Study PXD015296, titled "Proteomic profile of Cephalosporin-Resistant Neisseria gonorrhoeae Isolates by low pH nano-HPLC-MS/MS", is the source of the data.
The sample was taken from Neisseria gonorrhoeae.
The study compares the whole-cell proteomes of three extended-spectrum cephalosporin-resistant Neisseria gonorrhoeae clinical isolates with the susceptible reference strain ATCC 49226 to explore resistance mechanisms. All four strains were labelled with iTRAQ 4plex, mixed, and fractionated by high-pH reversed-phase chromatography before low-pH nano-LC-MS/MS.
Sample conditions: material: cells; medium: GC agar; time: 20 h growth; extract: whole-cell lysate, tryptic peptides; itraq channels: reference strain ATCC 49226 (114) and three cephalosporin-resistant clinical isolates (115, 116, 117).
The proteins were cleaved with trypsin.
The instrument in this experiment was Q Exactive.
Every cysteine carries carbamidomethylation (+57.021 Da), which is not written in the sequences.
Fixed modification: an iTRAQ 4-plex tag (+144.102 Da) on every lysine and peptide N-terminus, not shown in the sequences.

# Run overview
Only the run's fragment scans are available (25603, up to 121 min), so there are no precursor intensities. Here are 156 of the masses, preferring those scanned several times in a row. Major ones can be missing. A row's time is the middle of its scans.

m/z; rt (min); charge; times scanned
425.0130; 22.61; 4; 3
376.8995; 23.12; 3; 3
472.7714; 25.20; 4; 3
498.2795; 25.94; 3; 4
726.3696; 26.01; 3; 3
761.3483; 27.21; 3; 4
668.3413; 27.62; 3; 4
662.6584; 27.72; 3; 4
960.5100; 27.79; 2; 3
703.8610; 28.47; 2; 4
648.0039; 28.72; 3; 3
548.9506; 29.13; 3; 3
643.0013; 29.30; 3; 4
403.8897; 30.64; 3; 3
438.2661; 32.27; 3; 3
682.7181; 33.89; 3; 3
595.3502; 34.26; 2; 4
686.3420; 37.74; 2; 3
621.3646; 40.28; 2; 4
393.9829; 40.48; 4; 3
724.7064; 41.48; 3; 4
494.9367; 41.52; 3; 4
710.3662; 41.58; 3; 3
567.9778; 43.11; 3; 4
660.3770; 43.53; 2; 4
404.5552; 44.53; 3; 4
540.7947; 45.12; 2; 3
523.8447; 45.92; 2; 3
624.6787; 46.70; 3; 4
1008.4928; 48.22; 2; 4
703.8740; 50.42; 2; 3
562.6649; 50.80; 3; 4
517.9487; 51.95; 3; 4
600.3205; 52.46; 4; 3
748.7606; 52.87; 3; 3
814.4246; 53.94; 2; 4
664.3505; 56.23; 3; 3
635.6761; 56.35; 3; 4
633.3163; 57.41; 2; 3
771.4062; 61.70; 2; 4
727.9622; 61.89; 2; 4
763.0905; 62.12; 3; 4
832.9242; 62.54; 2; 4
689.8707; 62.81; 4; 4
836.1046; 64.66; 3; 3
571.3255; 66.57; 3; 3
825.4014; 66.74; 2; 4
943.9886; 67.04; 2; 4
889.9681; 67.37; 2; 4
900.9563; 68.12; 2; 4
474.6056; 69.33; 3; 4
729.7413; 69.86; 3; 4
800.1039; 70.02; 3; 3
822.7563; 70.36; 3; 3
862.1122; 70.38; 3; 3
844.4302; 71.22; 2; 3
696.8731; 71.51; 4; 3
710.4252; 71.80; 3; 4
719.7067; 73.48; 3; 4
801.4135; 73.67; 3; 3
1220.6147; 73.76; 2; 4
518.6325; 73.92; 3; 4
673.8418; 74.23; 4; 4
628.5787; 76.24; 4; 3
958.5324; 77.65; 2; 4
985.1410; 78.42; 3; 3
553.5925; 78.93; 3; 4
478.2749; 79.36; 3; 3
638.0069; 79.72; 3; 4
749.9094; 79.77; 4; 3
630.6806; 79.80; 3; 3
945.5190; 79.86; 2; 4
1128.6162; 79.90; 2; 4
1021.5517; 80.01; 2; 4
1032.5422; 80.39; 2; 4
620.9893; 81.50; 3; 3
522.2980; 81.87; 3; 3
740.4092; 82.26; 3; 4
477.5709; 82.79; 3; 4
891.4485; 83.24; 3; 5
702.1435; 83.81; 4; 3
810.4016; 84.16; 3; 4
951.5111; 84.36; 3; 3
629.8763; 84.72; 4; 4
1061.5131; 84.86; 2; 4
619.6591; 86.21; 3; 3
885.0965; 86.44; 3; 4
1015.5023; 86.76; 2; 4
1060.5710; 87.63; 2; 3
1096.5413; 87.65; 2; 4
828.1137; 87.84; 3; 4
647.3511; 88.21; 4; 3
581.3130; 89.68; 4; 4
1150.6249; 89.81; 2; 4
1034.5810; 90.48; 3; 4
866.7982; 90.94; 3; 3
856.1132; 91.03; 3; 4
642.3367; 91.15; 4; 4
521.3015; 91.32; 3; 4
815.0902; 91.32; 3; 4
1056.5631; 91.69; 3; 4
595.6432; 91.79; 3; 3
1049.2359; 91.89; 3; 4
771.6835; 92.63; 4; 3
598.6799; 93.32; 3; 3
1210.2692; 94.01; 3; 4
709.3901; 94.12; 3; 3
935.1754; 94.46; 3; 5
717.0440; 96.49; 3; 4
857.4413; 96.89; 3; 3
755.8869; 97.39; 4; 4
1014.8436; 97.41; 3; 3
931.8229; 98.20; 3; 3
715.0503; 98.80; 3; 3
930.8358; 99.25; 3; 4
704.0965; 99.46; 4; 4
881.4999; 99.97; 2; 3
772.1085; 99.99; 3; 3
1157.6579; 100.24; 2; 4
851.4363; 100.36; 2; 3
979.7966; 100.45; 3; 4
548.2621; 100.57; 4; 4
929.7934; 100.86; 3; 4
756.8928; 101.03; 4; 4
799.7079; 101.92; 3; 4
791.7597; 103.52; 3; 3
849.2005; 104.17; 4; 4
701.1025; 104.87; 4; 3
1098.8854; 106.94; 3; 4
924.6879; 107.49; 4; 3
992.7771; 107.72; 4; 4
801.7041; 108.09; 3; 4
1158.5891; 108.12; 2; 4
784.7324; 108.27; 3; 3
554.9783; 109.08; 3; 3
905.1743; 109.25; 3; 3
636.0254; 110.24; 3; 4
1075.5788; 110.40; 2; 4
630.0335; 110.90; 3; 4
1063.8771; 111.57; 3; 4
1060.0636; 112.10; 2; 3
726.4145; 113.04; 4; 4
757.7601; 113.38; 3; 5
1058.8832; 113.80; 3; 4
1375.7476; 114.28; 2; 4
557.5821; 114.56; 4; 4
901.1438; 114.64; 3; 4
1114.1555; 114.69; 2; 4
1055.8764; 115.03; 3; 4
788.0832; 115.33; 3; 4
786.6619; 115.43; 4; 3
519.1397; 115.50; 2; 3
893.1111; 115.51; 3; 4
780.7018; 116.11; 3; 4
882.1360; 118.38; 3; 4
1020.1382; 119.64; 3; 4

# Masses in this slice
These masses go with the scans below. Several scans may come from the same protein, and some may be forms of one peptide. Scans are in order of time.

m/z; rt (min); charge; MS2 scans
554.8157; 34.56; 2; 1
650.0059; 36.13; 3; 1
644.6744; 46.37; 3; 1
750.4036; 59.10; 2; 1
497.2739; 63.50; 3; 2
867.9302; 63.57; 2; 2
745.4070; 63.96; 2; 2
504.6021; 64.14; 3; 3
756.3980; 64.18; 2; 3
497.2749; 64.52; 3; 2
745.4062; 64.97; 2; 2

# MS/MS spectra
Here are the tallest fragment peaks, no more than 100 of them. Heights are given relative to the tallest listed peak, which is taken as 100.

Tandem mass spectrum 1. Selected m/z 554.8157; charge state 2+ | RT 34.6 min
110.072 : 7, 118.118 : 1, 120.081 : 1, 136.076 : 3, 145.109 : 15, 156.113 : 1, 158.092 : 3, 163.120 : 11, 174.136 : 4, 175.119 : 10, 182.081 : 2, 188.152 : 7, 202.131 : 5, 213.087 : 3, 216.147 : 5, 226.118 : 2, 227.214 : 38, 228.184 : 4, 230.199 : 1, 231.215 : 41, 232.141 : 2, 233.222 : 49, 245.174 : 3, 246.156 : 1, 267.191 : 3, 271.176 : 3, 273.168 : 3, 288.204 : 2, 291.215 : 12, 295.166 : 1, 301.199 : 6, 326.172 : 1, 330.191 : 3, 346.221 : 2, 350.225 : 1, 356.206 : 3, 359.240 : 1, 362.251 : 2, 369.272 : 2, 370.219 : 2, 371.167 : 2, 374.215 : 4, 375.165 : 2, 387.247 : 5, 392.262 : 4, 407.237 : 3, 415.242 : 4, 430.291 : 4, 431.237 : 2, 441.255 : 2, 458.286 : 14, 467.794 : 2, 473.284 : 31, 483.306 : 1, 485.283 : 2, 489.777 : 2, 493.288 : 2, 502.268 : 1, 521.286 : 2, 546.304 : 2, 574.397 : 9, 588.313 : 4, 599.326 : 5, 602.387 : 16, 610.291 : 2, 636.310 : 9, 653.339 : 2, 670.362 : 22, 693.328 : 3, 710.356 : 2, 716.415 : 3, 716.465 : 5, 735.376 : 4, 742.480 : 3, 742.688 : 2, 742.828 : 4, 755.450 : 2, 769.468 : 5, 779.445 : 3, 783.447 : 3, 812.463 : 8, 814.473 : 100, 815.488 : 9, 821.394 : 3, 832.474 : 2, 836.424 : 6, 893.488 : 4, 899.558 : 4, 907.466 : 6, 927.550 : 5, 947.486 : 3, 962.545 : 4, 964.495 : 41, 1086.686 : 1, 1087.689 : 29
Peak assignments:
182.081  y1+ +Y
295.166  y2+ +L
779.445  y5+ +KPD
893.488  y6+ +N
216.147  b1+ +A
330.191  b2+ +N
602.387  b3+ +K
350.225  b4++ +P
814.473  b5+ +D
927.550  b6+ +L
188.152  a1+
574.397  a3+
899.558  a6+
546.304  precursor-NH3++
326.172  int. PDL
485.283  int. KPD
599.326  int. NKPD
136.076  immonium Y
145.109  tag ion
Best candidate: ANKPDLY (probable, 90%)
Source protein: 5-methyltetrahydropteroyltriglutamate--homocysteine methyltransferase (metE, Q5F863)

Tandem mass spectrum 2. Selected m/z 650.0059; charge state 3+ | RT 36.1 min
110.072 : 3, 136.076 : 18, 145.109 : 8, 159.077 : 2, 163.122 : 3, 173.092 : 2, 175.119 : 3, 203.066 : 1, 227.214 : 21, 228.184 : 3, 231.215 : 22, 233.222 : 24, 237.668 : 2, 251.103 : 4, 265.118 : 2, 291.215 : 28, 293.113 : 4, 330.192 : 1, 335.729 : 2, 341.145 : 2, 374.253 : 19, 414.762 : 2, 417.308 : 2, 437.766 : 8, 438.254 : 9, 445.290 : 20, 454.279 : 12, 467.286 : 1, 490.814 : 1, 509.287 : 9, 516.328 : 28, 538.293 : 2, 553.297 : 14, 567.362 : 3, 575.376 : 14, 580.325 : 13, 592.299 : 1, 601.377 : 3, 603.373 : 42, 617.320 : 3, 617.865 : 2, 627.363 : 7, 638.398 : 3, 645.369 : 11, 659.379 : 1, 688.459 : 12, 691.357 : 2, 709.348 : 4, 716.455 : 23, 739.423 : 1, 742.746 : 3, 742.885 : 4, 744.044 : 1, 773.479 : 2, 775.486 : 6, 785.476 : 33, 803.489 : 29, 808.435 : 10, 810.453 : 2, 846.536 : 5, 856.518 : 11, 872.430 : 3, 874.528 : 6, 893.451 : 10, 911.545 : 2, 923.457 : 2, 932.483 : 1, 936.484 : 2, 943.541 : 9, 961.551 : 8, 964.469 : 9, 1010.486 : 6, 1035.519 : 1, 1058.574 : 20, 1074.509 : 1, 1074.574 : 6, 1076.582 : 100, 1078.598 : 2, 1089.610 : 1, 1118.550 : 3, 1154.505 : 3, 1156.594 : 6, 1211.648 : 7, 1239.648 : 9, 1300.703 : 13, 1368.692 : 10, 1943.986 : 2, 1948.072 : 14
Peak assignments:
291.215  y1+ +K
438.254  y2+ +M[+15.9949]
509.287  y3+ +A
580.325  y4+ +A
872.430  y6+ +YE
417.308  b1+ +K
237.668  b2++ +G
603.373  b3+ +E
716.455  b4+ +L
803.489  b5+ +S
874.528  b6+ +A
437.766  b6++
961.551  b7+ +S
1076.582  b8+ +D
1239.648  b9+ +Y
1368.692  b10+ +E
374.253  y2-CH4SO+
445.290  y3-CH4SO+
516.328  y4-CH4SO+
645.369  y5-CH4SO+
691.357  y5-H2O+
808.435  y6-CH4SO+
923.457  y7-CH4SO+
1010.486  y8-CH4SO+
785.476  b5-H2O+
856.518  b6-H2O+
943.541  b7-H2O+
1058.574  b8-H2O+
575.376  a3+
688.459  a4+
1211.648  a9+
159.077  int. SA
203.066  int. SD
265.118  int. YE-CO
293.113  int. YE
136.076  immonium Y
145.109  tag ion
Best candidate: KGELSASDYEAAM[+15.9949]K (confident, 99%)
Source protein: 5-methyltetrahydropteroyltriglutamate--homocysteine methyltransferase (metE, Q5F863)
Likely also present: RHDPENAATTAAIYK/3 at m/z 649.35, with y2+ 454.279, b3+ 553.297, y3+ 567.362, y4+ 638.398, b7+ 964.469

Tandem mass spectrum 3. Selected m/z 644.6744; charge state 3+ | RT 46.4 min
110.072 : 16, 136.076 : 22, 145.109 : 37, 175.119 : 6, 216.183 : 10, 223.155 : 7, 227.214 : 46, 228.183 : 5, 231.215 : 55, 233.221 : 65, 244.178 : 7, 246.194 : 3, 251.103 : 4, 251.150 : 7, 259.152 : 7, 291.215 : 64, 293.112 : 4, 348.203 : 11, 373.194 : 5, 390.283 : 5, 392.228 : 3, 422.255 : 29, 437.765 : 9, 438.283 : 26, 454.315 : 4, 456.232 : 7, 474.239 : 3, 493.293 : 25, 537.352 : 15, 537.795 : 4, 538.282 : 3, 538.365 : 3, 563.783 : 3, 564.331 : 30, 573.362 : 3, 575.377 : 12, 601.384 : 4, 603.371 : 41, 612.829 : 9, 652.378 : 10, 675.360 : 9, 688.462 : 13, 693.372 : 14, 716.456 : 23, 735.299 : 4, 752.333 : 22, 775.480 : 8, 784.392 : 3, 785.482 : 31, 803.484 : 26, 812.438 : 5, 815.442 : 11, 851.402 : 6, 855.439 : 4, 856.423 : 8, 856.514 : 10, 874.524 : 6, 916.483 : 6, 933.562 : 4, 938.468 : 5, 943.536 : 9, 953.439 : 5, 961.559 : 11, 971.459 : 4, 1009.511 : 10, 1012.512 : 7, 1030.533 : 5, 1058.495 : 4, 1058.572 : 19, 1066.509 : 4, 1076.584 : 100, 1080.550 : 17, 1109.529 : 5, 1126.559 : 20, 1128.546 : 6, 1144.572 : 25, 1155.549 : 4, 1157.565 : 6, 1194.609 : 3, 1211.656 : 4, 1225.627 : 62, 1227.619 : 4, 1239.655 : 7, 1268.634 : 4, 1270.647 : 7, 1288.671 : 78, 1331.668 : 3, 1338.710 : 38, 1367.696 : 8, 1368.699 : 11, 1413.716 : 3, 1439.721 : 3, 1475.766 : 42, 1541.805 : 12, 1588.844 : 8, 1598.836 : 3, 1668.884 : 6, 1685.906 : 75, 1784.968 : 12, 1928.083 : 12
Relative to scan 2, the neutral mass is about 15.99 Da lighter. Shared peaks include that scan's b5+, b6+, b6++, b7+, b8+, b9+, b10+ and y1+. Shifted by that mass: scan 2's y2+ to 422.255, y3+ to 493.293, y4+ to 564.331.
Peak assignments:
291.215  y1+ +K
422.255  y2+ +M
493.293  y3+ +A
564.331  y4+ +A
693.372  y5+ +E
971.459  y7+ +DY
1058.495  y8+ +S
603.371  b3+ +KGE
716.456  b4+ +L
803.484  b5+ +S
874.524  b6+ +A
437.765  b6++
961.559  b7+ +S
1076.584  b8+ +D
1239.655  b9+ +Y
1368.699  b10+ +E
1439.721  b11+ +A
675.360  y5-H2O+
785.482  b5-H2O+
856.514  b6-H2O+
1058.572  b8-H2O+
575.377  a3+
688.462  a4+
933.562  a7+
1211.656  a9+
136.076  immonium Y
145.109  tag ion
Best candidate: KGELSASDYEAAMK (confident, 99%)
Source protein: 5-methyltetrahydropteroyltriglutamate--homocysteine methyltransferase (metE, Q5F863)

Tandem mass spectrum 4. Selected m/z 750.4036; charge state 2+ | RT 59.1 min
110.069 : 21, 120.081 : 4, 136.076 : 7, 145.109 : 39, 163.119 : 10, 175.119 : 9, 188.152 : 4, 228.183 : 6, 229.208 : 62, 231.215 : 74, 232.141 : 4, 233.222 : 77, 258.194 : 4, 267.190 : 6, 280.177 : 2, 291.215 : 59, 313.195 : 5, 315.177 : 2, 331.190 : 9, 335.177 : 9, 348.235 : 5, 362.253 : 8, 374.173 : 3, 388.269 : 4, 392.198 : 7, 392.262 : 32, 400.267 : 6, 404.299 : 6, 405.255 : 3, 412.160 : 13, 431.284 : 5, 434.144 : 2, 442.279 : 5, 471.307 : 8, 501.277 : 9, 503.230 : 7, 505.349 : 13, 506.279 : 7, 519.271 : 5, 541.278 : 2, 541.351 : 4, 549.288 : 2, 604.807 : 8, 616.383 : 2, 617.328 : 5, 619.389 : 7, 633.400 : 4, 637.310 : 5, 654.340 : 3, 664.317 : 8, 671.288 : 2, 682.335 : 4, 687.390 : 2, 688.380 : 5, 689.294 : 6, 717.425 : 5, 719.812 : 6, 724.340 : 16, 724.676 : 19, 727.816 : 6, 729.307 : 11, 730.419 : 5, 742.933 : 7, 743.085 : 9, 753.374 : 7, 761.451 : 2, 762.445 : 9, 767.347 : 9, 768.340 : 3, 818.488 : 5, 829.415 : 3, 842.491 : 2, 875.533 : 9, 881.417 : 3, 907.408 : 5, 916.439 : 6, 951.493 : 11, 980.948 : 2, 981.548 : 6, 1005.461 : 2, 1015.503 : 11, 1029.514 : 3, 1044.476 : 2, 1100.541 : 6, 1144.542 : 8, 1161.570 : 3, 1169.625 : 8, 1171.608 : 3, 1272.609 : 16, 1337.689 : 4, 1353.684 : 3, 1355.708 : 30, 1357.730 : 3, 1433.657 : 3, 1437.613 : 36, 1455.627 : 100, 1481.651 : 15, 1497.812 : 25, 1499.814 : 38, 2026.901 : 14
Peak assignments:
291.215  y1+ +K
392.262  y2+ +T
505.349  y3+ +L
619.389  y4+ +N
818.488  y6+ +AQ
981.548  y7+ +Y
1169.625  y9+ +ST
331.190  b1+ +W
519.271  b3+ +ST
682.335  b4+ +Y
753.374  b5+ +A
881.417  b6+ +Q
730.419  y5-NH3+
664.317  b4-H2O+
654.340  a4+
1499.814  precursor+
136.076  immonium Y
145.109  tag ion
Best candidate: WSTYAQNLTK (probable, 90%)
Source protein: 5-methyltetrahydropteroyltriglutamate--homocysteine methyltransferase (metE, Q5F863)

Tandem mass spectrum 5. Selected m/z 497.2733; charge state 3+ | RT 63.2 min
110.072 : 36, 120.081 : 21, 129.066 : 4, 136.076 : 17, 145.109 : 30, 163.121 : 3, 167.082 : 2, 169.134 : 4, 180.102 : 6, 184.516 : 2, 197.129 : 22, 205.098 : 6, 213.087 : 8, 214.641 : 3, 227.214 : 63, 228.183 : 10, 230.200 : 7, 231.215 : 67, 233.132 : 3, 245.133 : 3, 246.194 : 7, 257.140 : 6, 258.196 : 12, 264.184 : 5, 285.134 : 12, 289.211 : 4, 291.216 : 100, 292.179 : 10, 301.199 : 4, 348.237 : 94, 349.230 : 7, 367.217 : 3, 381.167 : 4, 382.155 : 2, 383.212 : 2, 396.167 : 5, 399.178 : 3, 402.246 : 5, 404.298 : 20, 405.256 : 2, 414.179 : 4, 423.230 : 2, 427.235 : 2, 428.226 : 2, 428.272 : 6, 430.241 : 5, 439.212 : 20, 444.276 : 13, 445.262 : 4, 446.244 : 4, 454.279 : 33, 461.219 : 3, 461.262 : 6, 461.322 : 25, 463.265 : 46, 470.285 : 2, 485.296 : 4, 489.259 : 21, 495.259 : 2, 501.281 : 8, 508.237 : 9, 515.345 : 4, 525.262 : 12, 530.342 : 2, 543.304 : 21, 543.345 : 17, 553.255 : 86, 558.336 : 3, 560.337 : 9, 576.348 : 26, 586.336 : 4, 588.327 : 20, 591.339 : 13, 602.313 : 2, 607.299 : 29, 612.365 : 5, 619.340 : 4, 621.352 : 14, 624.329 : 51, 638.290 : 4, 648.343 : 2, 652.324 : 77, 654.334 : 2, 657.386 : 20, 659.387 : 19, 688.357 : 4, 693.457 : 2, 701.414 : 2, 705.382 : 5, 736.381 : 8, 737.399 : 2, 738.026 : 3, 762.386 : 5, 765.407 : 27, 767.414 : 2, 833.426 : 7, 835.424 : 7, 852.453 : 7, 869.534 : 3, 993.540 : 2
Peak assignments:
291.216  y1+ +K
404.298  y2+ +L
461.322  y3+ +G
621.352  y4+ +C
736.381  y5+ +D
833.426  y6+ +P
258.196  b1+ +L
444.276  b2+ +W
543.345  b3+ +V
657.386  b4+ +N
737.399  b5-NH3+
852.453  b6-NH3+
230.200  a1+
515.345  a3+
145.109  tag ion
Best candidate: LWVNPDCGLK (confident, 99%)
Source protein: 5-methyltetrahydropteroyltriglutamate--homocysteine methyltransferase (metE, Q5F863)
Likely also present: FM[+15.9949]NVLM[+15.9949]IDGK/3 at m/z 496.60, with y2+ 348.237, b2+ 439.212, y3+ 463.265, b3+ 553.255, y4+ 576.348, b4+ 652.324, b5+ 765.407

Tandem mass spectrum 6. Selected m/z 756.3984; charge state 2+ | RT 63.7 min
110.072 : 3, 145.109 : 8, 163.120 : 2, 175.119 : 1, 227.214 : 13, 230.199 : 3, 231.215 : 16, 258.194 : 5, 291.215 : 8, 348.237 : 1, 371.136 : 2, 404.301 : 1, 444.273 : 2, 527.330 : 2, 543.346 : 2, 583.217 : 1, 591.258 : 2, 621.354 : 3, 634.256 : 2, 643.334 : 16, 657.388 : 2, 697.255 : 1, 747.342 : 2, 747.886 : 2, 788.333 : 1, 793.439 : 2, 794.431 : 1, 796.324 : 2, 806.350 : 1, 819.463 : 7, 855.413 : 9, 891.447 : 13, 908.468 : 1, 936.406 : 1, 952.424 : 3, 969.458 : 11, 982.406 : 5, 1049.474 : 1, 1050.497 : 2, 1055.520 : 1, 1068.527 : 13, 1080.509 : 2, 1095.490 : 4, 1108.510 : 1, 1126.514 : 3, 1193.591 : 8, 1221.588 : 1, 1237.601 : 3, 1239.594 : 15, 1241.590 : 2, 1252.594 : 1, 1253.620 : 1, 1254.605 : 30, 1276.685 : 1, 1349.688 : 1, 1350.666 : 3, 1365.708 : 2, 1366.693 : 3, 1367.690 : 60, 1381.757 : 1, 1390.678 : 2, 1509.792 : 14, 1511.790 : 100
Relative to scan 5, this peptide measures about 21.98 Da heavier. The peaks in common include that scan's b1+, b2+, b3+, b4+, y1+, y2+ and y4+. Moved by the same mass: that scan's y6+ to 855.413.
Peak assignments:
291.215  y1+ +K
404.301  y2+ +L
621.354  y4+ +CG
855.413  y6+ +PD[+21.9819]
969.458  y7+ +N
1068.527  y8+ +V
1254.605  y9+ +W
258.194  b1+ +L
444.273  b2+ +W
543.346  b3+ +V
657.388  b4+ +N
891.447  b6+ +PD[+21.9819]
1108.510  b8+ +CG
1221.588  b9+ +L
952.424  y7-NH3+
230.199  a1+
1080.509  a8+
1193.591  a9+
747.886  precursor-NH3++
1511.790  precursor+
145.109  tag ion
Best candidate: LWVNPDCGLK and a sodium ion in place of a proton (+21.982 Da), position not fixed by the fragments (probable, 90%)
Source protein: 5-methyltetrahydropteroyltriglutamate--homocysteine methyltransferase (metE, Q5F863)

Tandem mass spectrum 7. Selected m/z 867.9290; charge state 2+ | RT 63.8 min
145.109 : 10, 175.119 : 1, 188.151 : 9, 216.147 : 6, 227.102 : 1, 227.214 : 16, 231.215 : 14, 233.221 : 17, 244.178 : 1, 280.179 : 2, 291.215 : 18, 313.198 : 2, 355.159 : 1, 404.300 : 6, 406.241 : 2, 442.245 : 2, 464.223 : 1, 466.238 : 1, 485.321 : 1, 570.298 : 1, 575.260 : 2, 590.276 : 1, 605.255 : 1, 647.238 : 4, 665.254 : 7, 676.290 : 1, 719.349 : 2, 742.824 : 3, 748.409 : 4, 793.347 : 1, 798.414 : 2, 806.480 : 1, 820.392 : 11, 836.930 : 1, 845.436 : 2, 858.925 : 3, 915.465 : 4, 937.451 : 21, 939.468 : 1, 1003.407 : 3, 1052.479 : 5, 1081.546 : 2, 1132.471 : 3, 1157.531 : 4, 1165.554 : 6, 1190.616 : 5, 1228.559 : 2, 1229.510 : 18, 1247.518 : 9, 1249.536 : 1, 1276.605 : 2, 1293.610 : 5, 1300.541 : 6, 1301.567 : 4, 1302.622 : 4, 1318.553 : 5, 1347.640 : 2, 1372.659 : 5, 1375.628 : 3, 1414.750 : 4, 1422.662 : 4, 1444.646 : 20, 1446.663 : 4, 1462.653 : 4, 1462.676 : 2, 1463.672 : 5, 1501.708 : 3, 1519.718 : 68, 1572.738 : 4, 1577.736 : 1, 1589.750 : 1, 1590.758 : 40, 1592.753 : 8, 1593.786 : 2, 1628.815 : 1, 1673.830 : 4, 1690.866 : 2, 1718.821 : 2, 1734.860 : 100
Peak assignments:
291.215  y1+ +K
406.241  y2+ +D
915.465  y7+
1052.479  y8+ +D[+21.9819]
1165.554  y9+ +L
1293.610  y10+ +Q
1422.662  y11+ +E
1519.718  y12+ +P
216.147  b1+ +A
313.198  b2+ +P
442.245  b3+ +E
570.298  b4+ +Q
820.392  b6+ +LD[+21.9819]
1444.646  b12+
1276.605  y10-NH3+
1501.708  y12-H2O+
188.151  a1+
858.925  precursor-H2O++
1734.860  precursor+
355.159  int. PEQ
605.255  int. PEQLD[+21.9819]
676.290  int. PEQLD[+21.9819]A
145.109  tag ion
Best candidate: APEQLDAFAGYDK + a sodium ion in place of a proton (+21.982 Da) (site open) (probable, 90%)
Source protein: 5-methyltetrahydropteroyltriglutamate--homocysteine methyltransferase (metE, Q5F863)

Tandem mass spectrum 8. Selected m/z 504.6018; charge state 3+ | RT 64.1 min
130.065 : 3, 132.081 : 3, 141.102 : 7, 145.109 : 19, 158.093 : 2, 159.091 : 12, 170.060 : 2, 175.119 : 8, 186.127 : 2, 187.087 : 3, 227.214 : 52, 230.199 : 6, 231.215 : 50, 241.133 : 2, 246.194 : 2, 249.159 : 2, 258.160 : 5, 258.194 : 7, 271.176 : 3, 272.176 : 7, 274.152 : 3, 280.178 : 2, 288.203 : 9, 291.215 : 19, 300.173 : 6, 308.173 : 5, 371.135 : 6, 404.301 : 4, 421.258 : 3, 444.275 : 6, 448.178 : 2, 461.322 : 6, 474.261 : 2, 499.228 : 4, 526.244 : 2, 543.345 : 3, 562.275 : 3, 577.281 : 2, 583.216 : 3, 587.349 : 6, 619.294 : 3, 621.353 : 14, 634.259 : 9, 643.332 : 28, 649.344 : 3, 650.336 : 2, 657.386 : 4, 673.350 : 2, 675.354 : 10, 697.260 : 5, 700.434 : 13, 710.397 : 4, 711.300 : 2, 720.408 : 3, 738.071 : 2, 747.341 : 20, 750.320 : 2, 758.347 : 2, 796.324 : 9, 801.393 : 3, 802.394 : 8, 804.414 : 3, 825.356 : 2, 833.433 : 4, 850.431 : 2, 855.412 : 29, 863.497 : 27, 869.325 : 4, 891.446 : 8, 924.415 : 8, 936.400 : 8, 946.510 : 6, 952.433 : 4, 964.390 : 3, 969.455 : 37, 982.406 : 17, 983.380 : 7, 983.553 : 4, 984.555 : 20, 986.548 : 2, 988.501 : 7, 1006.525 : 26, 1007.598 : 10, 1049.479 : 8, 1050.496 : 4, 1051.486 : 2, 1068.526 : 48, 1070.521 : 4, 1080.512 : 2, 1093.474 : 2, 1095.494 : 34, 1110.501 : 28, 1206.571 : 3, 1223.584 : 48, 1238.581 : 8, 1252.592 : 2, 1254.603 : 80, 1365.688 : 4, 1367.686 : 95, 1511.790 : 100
The same neutral mass as scan 6, in a different charge state and at about the same time. Recurring here: that scan's b6+, y1+, y2+, y4+, y6+, y7+, y8+ and y9+.
Peak assignments:
291.215  y1+ +K
404.301  y2+ +L
461.322  y3+ +G
621.353  y4+ +C
855.412  y6+ +PD[+21.9819]
969.455  y7+ +N
1068.526  y8+ +V
1254.603  y9+ +W
258.194  b1+ +L
444.275  b2+ +W
543.345  b3+ +V
657.386  b4+ +N
891.446  b6+ +PD[+21.9819]
1051.486  b7+ +C
952.433  y7-NH3+
619.294  y9-NH3++
230.199  a1+
1511.790  precursor+
448.178  int. VNPD[+21.9819]
159.091  immonium W
145.109  tag ion
Best candidate: LWVNPDCGLK with a sodium ion in place of a proton (+21.982 Da); the site is not settled (probable, 90%)
Source protein: 5-methyltetrahydropteroyltriglutamate--homocysteine methyltransferase (metE, Q5F863)

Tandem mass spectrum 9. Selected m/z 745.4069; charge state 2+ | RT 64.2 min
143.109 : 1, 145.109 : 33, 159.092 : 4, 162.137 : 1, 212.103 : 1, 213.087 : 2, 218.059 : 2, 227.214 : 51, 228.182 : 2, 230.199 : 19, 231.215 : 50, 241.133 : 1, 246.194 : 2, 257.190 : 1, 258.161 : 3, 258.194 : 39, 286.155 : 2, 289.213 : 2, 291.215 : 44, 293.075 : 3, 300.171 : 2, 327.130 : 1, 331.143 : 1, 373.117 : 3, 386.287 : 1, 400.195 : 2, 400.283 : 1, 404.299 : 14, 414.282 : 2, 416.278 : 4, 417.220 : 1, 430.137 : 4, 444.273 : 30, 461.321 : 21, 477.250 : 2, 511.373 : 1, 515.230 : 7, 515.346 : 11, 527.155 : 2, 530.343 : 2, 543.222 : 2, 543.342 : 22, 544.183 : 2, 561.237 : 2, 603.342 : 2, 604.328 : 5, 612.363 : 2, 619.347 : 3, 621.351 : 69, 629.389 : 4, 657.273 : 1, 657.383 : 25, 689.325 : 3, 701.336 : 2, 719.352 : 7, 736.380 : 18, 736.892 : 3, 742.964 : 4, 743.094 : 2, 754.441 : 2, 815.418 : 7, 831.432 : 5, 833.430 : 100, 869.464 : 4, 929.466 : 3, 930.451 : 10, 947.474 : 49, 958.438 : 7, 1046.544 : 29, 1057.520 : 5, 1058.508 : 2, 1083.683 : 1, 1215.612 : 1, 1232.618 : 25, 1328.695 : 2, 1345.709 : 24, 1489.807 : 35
Same neutral mass as scan 5, in a different charge state. The peaks in common include that scan's b3+, b4+, y1+, y2+, y3+, y4+, y5+ and y6+.
Peak assignments:
291.215  y1+ +K
404.299  y2+ +L
461.321  y3+ +G
621.351  y4+ +C
736.380  y5+ +D
833.430  y6+ +P
417.220  y6++
947.474  y7+ +N
1046.544  y8+ +V
1232.618  y9+ +W
258.194  b1+ +L
444.273  b2+ +W
543.342  b3+ +V
657.383  b4+ +N
754.441  b5+ +P
869.464  b6+ +D
386.287  y2-H2O+
603.342  y4-H2O+
604.328  y4-NH3+
719.352  y5-NH3+
815.418  y6-H2O+
929.466  y7-H2O+
930.451  y7-NH3+
230.199  a1+
416.278  a2+
515.346  a3+
629.389  a4+
736.892  precursor-NH3++
1489.807  precursor+
212.103  int. NP
213.087  int. PD
218.059  int. CG
258.161  int. WV-CO
286.155  int. WV
327.130  int. NPD
331.143  int. CGL
373.117  int. PDC
400.195  int. WVN
430.137  int. PDCG
543.222  int. PDCGL
159.092  immonium W
145.109  tag ion
Best candidate: LWVNPDCGLK (confident, 99%)
Source protein: 5-methyltetrahydropteroyltriglutamate--homocysteine methyltransferase (metE, Q5F863)

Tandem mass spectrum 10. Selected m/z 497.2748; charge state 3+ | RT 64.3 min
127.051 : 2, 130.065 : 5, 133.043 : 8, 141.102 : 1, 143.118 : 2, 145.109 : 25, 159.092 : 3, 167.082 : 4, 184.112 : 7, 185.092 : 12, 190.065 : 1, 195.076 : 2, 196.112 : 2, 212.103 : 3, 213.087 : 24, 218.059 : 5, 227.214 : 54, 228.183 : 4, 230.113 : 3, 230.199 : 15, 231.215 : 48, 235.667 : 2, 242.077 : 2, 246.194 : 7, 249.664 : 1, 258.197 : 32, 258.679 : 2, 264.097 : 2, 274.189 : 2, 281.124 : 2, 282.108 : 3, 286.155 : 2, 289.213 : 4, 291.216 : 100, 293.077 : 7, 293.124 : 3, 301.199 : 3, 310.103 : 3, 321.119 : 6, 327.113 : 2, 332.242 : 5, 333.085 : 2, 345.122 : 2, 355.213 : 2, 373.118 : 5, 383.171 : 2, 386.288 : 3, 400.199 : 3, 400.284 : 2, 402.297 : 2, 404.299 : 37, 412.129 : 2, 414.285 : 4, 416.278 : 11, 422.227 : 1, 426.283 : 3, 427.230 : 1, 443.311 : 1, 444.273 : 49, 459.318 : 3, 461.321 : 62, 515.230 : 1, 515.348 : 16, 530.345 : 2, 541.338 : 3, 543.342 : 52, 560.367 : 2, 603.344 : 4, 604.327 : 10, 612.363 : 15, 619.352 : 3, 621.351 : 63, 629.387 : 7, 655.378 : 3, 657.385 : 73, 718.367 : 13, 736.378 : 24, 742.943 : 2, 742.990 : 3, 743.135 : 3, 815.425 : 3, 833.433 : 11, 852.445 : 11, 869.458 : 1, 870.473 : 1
The same neutral mass as scan 9, in a different charge state and at about the same time. Shared peaks include scan 9's b4+, b6+, y1+, y2+, y3+, y4+, y5+ and y6+.
Peak assignments:
291.216  y1+ +K
404.299  y2+ +L
461.321  y3+ +G
621.351  y4+ +C
736.378  y5+ +D
833.433  y6+ +P
258.197  b1+ +L
444.273  b2+ +W
543.342  b3+ +V
657.385  b4+ +N
869.458  b6+ +PD
274.189  y1-NH3+
386.288  y2-H2O+
443.311  y3-H2O+
603.344  y4-H2O+
604.327  y4-NH3+
718.367  y5-H2O+
815.425  y6-H2O+
852.445  b6-NH3+
230.199  a1+
416.278  a2+
515.348  a3+
629.387  a4+
185.092  int. PD-CO
190.065  int. CG-CO
212.103  int. NP
213.087  int. PD
218.059  int. CG
286.155  int. WV
333.085  int. DCG
373.118  int. PDC
400.199  int. WVN
133.043  immonium C(cam)
159.092  immonium W
145.109  tag ion
Best candidate: LWVNPDCGLK (confident, 99%)
Source protein: 5-methyltetrahydropteroyltriglutamate--homocysteine methyltransferase (metE, Q5F863)

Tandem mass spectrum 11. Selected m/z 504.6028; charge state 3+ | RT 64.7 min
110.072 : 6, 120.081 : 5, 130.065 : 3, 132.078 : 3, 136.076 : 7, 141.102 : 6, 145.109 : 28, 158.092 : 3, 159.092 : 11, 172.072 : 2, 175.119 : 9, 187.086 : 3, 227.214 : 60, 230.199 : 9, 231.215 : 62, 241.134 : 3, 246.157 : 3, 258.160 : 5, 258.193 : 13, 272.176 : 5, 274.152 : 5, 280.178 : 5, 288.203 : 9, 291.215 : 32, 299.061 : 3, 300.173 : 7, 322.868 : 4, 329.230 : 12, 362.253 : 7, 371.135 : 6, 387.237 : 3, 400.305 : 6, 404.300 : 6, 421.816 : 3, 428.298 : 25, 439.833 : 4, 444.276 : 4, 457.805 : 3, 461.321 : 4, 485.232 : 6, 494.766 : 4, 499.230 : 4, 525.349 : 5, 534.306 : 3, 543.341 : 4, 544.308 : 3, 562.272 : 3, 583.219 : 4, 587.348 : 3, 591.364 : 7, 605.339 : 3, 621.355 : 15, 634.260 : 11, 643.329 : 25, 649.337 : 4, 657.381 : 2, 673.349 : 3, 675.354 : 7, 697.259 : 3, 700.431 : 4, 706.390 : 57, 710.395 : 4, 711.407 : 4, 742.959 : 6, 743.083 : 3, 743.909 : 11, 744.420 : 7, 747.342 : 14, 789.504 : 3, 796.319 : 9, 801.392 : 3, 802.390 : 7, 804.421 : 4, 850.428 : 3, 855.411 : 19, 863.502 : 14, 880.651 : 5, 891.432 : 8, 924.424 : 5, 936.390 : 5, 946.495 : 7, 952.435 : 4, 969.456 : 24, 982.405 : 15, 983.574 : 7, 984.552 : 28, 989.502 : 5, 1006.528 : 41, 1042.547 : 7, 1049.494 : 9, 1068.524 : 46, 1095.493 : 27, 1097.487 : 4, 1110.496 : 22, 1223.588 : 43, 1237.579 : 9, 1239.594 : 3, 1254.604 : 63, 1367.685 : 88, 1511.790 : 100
Same precursor as scan 8. Shared peaks include scan 8's y1+, y2+, y3+, y4+, y6+, y7+, y8+ and y9+.
Peak assignments:
291.215  y1+ +K
404.300  y2+ +L
461.321  y3+ +G
621.355  y4+ +C
855.411  y6+ +PD[+21.9819]
969.456  y7+ +N
485.232  y7++
1068.524  y8+ +V
1254.604  y9+ +W
258.193  b1+ +L
444.276  b2+ +W
543.341  b3+ +V
657.381  b4+ +N
952.435  y7-NH3+
1237.579  y9-NH3+
230.199  a1+
1511.790  precursor+
159.092  immonium W
145.109  tag ion
Best candidate: LWVNPDCGLK, carrying a sodium ion in place of a proton (+21.982 Da) at an undetermined site (probable, 90%)
Source protein: 5-methyltetrahydropteroyltriglutamate--homocysteine methyltransferase (metE, Q5F863)

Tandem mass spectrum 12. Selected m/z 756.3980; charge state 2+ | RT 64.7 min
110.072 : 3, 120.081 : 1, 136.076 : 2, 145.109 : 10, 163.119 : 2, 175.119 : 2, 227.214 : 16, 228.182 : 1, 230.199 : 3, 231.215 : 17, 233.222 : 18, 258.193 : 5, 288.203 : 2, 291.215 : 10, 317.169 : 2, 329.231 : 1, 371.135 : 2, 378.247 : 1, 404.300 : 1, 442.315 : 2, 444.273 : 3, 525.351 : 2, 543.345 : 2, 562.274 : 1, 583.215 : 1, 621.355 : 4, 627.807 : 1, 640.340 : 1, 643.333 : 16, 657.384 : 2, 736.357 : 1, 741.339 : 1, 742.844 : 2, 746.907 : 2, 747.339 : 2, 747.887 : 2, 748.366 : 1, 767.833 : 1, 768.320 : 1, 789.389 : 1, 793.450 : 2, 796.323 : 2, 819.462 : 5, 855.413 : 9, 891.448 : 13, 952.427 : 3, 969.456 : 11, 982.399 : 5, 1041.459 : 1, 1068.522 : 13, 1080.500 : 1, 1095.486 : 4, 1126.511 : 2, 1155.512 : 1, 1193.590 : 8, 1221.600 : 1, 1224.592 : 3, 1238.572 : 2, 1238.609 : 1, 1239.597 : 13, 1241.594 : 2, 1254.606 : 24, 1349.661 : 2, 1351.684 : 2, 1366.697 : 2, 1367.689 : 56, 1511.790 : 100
Same precursor as scan 6. Shared peaks include scan 6's b6+, y1+, y2+, y4+, y6+, y7+, y8+ and y9+.
Peak assignments:
291.215  y1+ +K
404.300  y2+ +L
621.355  y4+ +CG
855.413  y6+ +PD[+21.9819]
969.456  y7+ +N
1068.522  y8+ +V
1254.606  y9+ +W
627.807  y9++
258.193  b1+ +L
444.273  b2+ +W
543.345  b3+ +V
657.384  b4+ +N
891.448  b6+ +PD[+21.9819]
741.339  y5-NH3+
952.427  y7-NH3+
230.199  a1+
747.887  precursor-NH3++
1511.790  precursor+
145.109  tag ion
Best candidate: LWVNPDCGLK plus a sodium ion in place of a proton (+21.982 Da), site not determined (probable, 90%)
Source protein: 5-methyltetrahydropteroyltriglutamate--homocysteine methyltransferase (metE, Q5F863)

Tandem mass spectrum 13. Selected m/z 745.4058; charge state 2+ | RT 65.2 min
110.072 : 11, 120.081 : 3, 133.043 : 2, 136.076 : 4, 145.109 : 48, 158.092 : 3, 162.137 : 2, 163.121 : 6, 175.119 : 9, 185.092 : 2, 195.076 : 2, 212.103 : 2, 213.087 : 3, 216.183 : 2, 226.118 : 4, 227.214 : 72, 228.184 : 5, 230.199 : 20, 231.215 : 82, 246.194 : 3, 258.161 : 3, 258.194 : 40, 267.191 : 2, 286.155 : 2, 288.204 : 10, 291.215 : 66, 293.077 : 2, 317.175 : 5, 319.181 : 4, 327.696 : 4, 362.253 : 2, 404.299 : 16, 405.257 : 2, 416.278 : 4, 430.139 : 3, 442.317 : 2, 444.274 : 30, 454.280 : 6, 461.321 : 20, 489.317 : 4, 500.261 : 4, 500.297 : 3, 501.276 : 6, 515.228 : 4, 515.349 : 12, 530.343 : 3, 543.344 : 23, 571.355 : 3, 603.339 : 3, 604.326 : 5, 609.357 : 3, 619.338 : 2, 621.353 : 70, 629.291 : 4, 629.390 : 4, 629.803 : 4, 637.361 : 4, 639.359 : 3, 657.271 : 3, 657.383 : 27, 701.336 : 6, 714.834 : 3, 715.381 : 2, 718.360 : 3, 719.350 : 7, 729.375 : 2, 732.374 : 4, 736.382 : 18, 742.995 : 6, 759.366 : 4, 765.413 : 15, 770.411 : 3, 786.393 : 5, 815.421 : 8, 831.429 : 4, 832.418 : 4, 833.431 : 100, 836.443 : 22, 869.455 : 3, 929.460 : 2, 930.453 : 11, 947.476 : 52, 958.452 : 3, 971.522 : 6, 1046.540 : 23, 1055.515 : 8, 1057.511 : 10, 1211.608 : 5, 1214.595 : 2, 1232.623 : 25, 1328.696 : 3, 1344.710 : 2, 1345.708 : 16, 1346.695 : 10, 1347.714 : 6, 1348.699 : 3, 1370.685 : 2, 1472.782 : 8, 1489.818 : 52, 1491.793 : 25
Same neutral mass as scan 5, at another charge, but 2 min later. Shared peaks include scan 5's b3+, b4+, y1+, y2+, y3+, y4+, y5+ and y6+.
Peak assignments:
291.215  y1+ +K
404.299  y2+ +L
461.321  y3+ +G
621.353  y4+ +C
736.382  y5+ +D
833.431  y6+ +P
947.476  y7+ +N
1046.540  y8+ +V
1232.623  y9+ +W
258.194  b1+ +L
444.274  b2+ +W
543.344  b3+ +V
657.383  b4+ +N
603.339  y4-H2O+
604.326  y4-NH3+
719.350  y5-NH3+
815.421  y6-H2O+
929.460  y7-H2O+
930.453  y7-NH3+
230.199  a1+
416.278  a2+
515.349  a3+
629.390  a4+
1489.818  precursor+
185.092  int. PD-CO
212.103  int. NP
213.087  int. PD
258.161  int. WV-CO
286.155  int. WV
430.139  int. PDCG
133.043  immonium C(cam)
145.109  tag ion
Best candidate: LWVNPDCGLK (confident, 99%)
Source protein: 5-methyltetrahydropteroyltriglutamate--homocysteine methyltransferase (metE, Q5F863)

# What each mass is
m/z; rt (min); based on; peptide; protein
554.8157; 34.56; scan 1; ANKPDLY; metE
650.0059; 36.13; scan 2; KGELSASDYEAAM[+15.9949]K; metE
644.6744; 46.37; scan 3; KGELSASDYEAAMK; metE
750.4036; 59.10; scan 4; WSTYAQNLTK; metE
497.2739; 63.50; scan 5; LWVNPDCGLK; metE
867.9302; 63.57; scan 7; APEQLDAFAGYDK with a sodium ion in place of a proton (+21.982 Da); the site is not settled; metE
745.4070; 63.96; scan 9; LWVNPDCGLK; metE
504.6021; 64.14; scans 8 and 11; LWVNPDCGLK with a sodium ion in place of a proton (+21.982 Da) (unlocalised); metE
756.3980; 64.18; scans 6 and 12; LWVNPDCGLK and a sodium ion in place of a proton (+21.982 Da), position not fixed by the fragments; metE
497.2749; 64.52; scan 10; LWVNPDCGLK; metE
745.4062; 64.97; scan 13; LWVNPDCGLK; metE

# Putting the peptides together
- Scans 1, 2, 3, 4, 5, 6, 7, 8, 9, 10, 11, 12 and 13: 5 peptides of 5-methyltetrahydropteroyltriglutamate--homocysteine methyltransferase (metE, Q5F863). These scans cover residues 266-278, 336-342, 451-464, 538-547 and 722-731 of its 758 residues.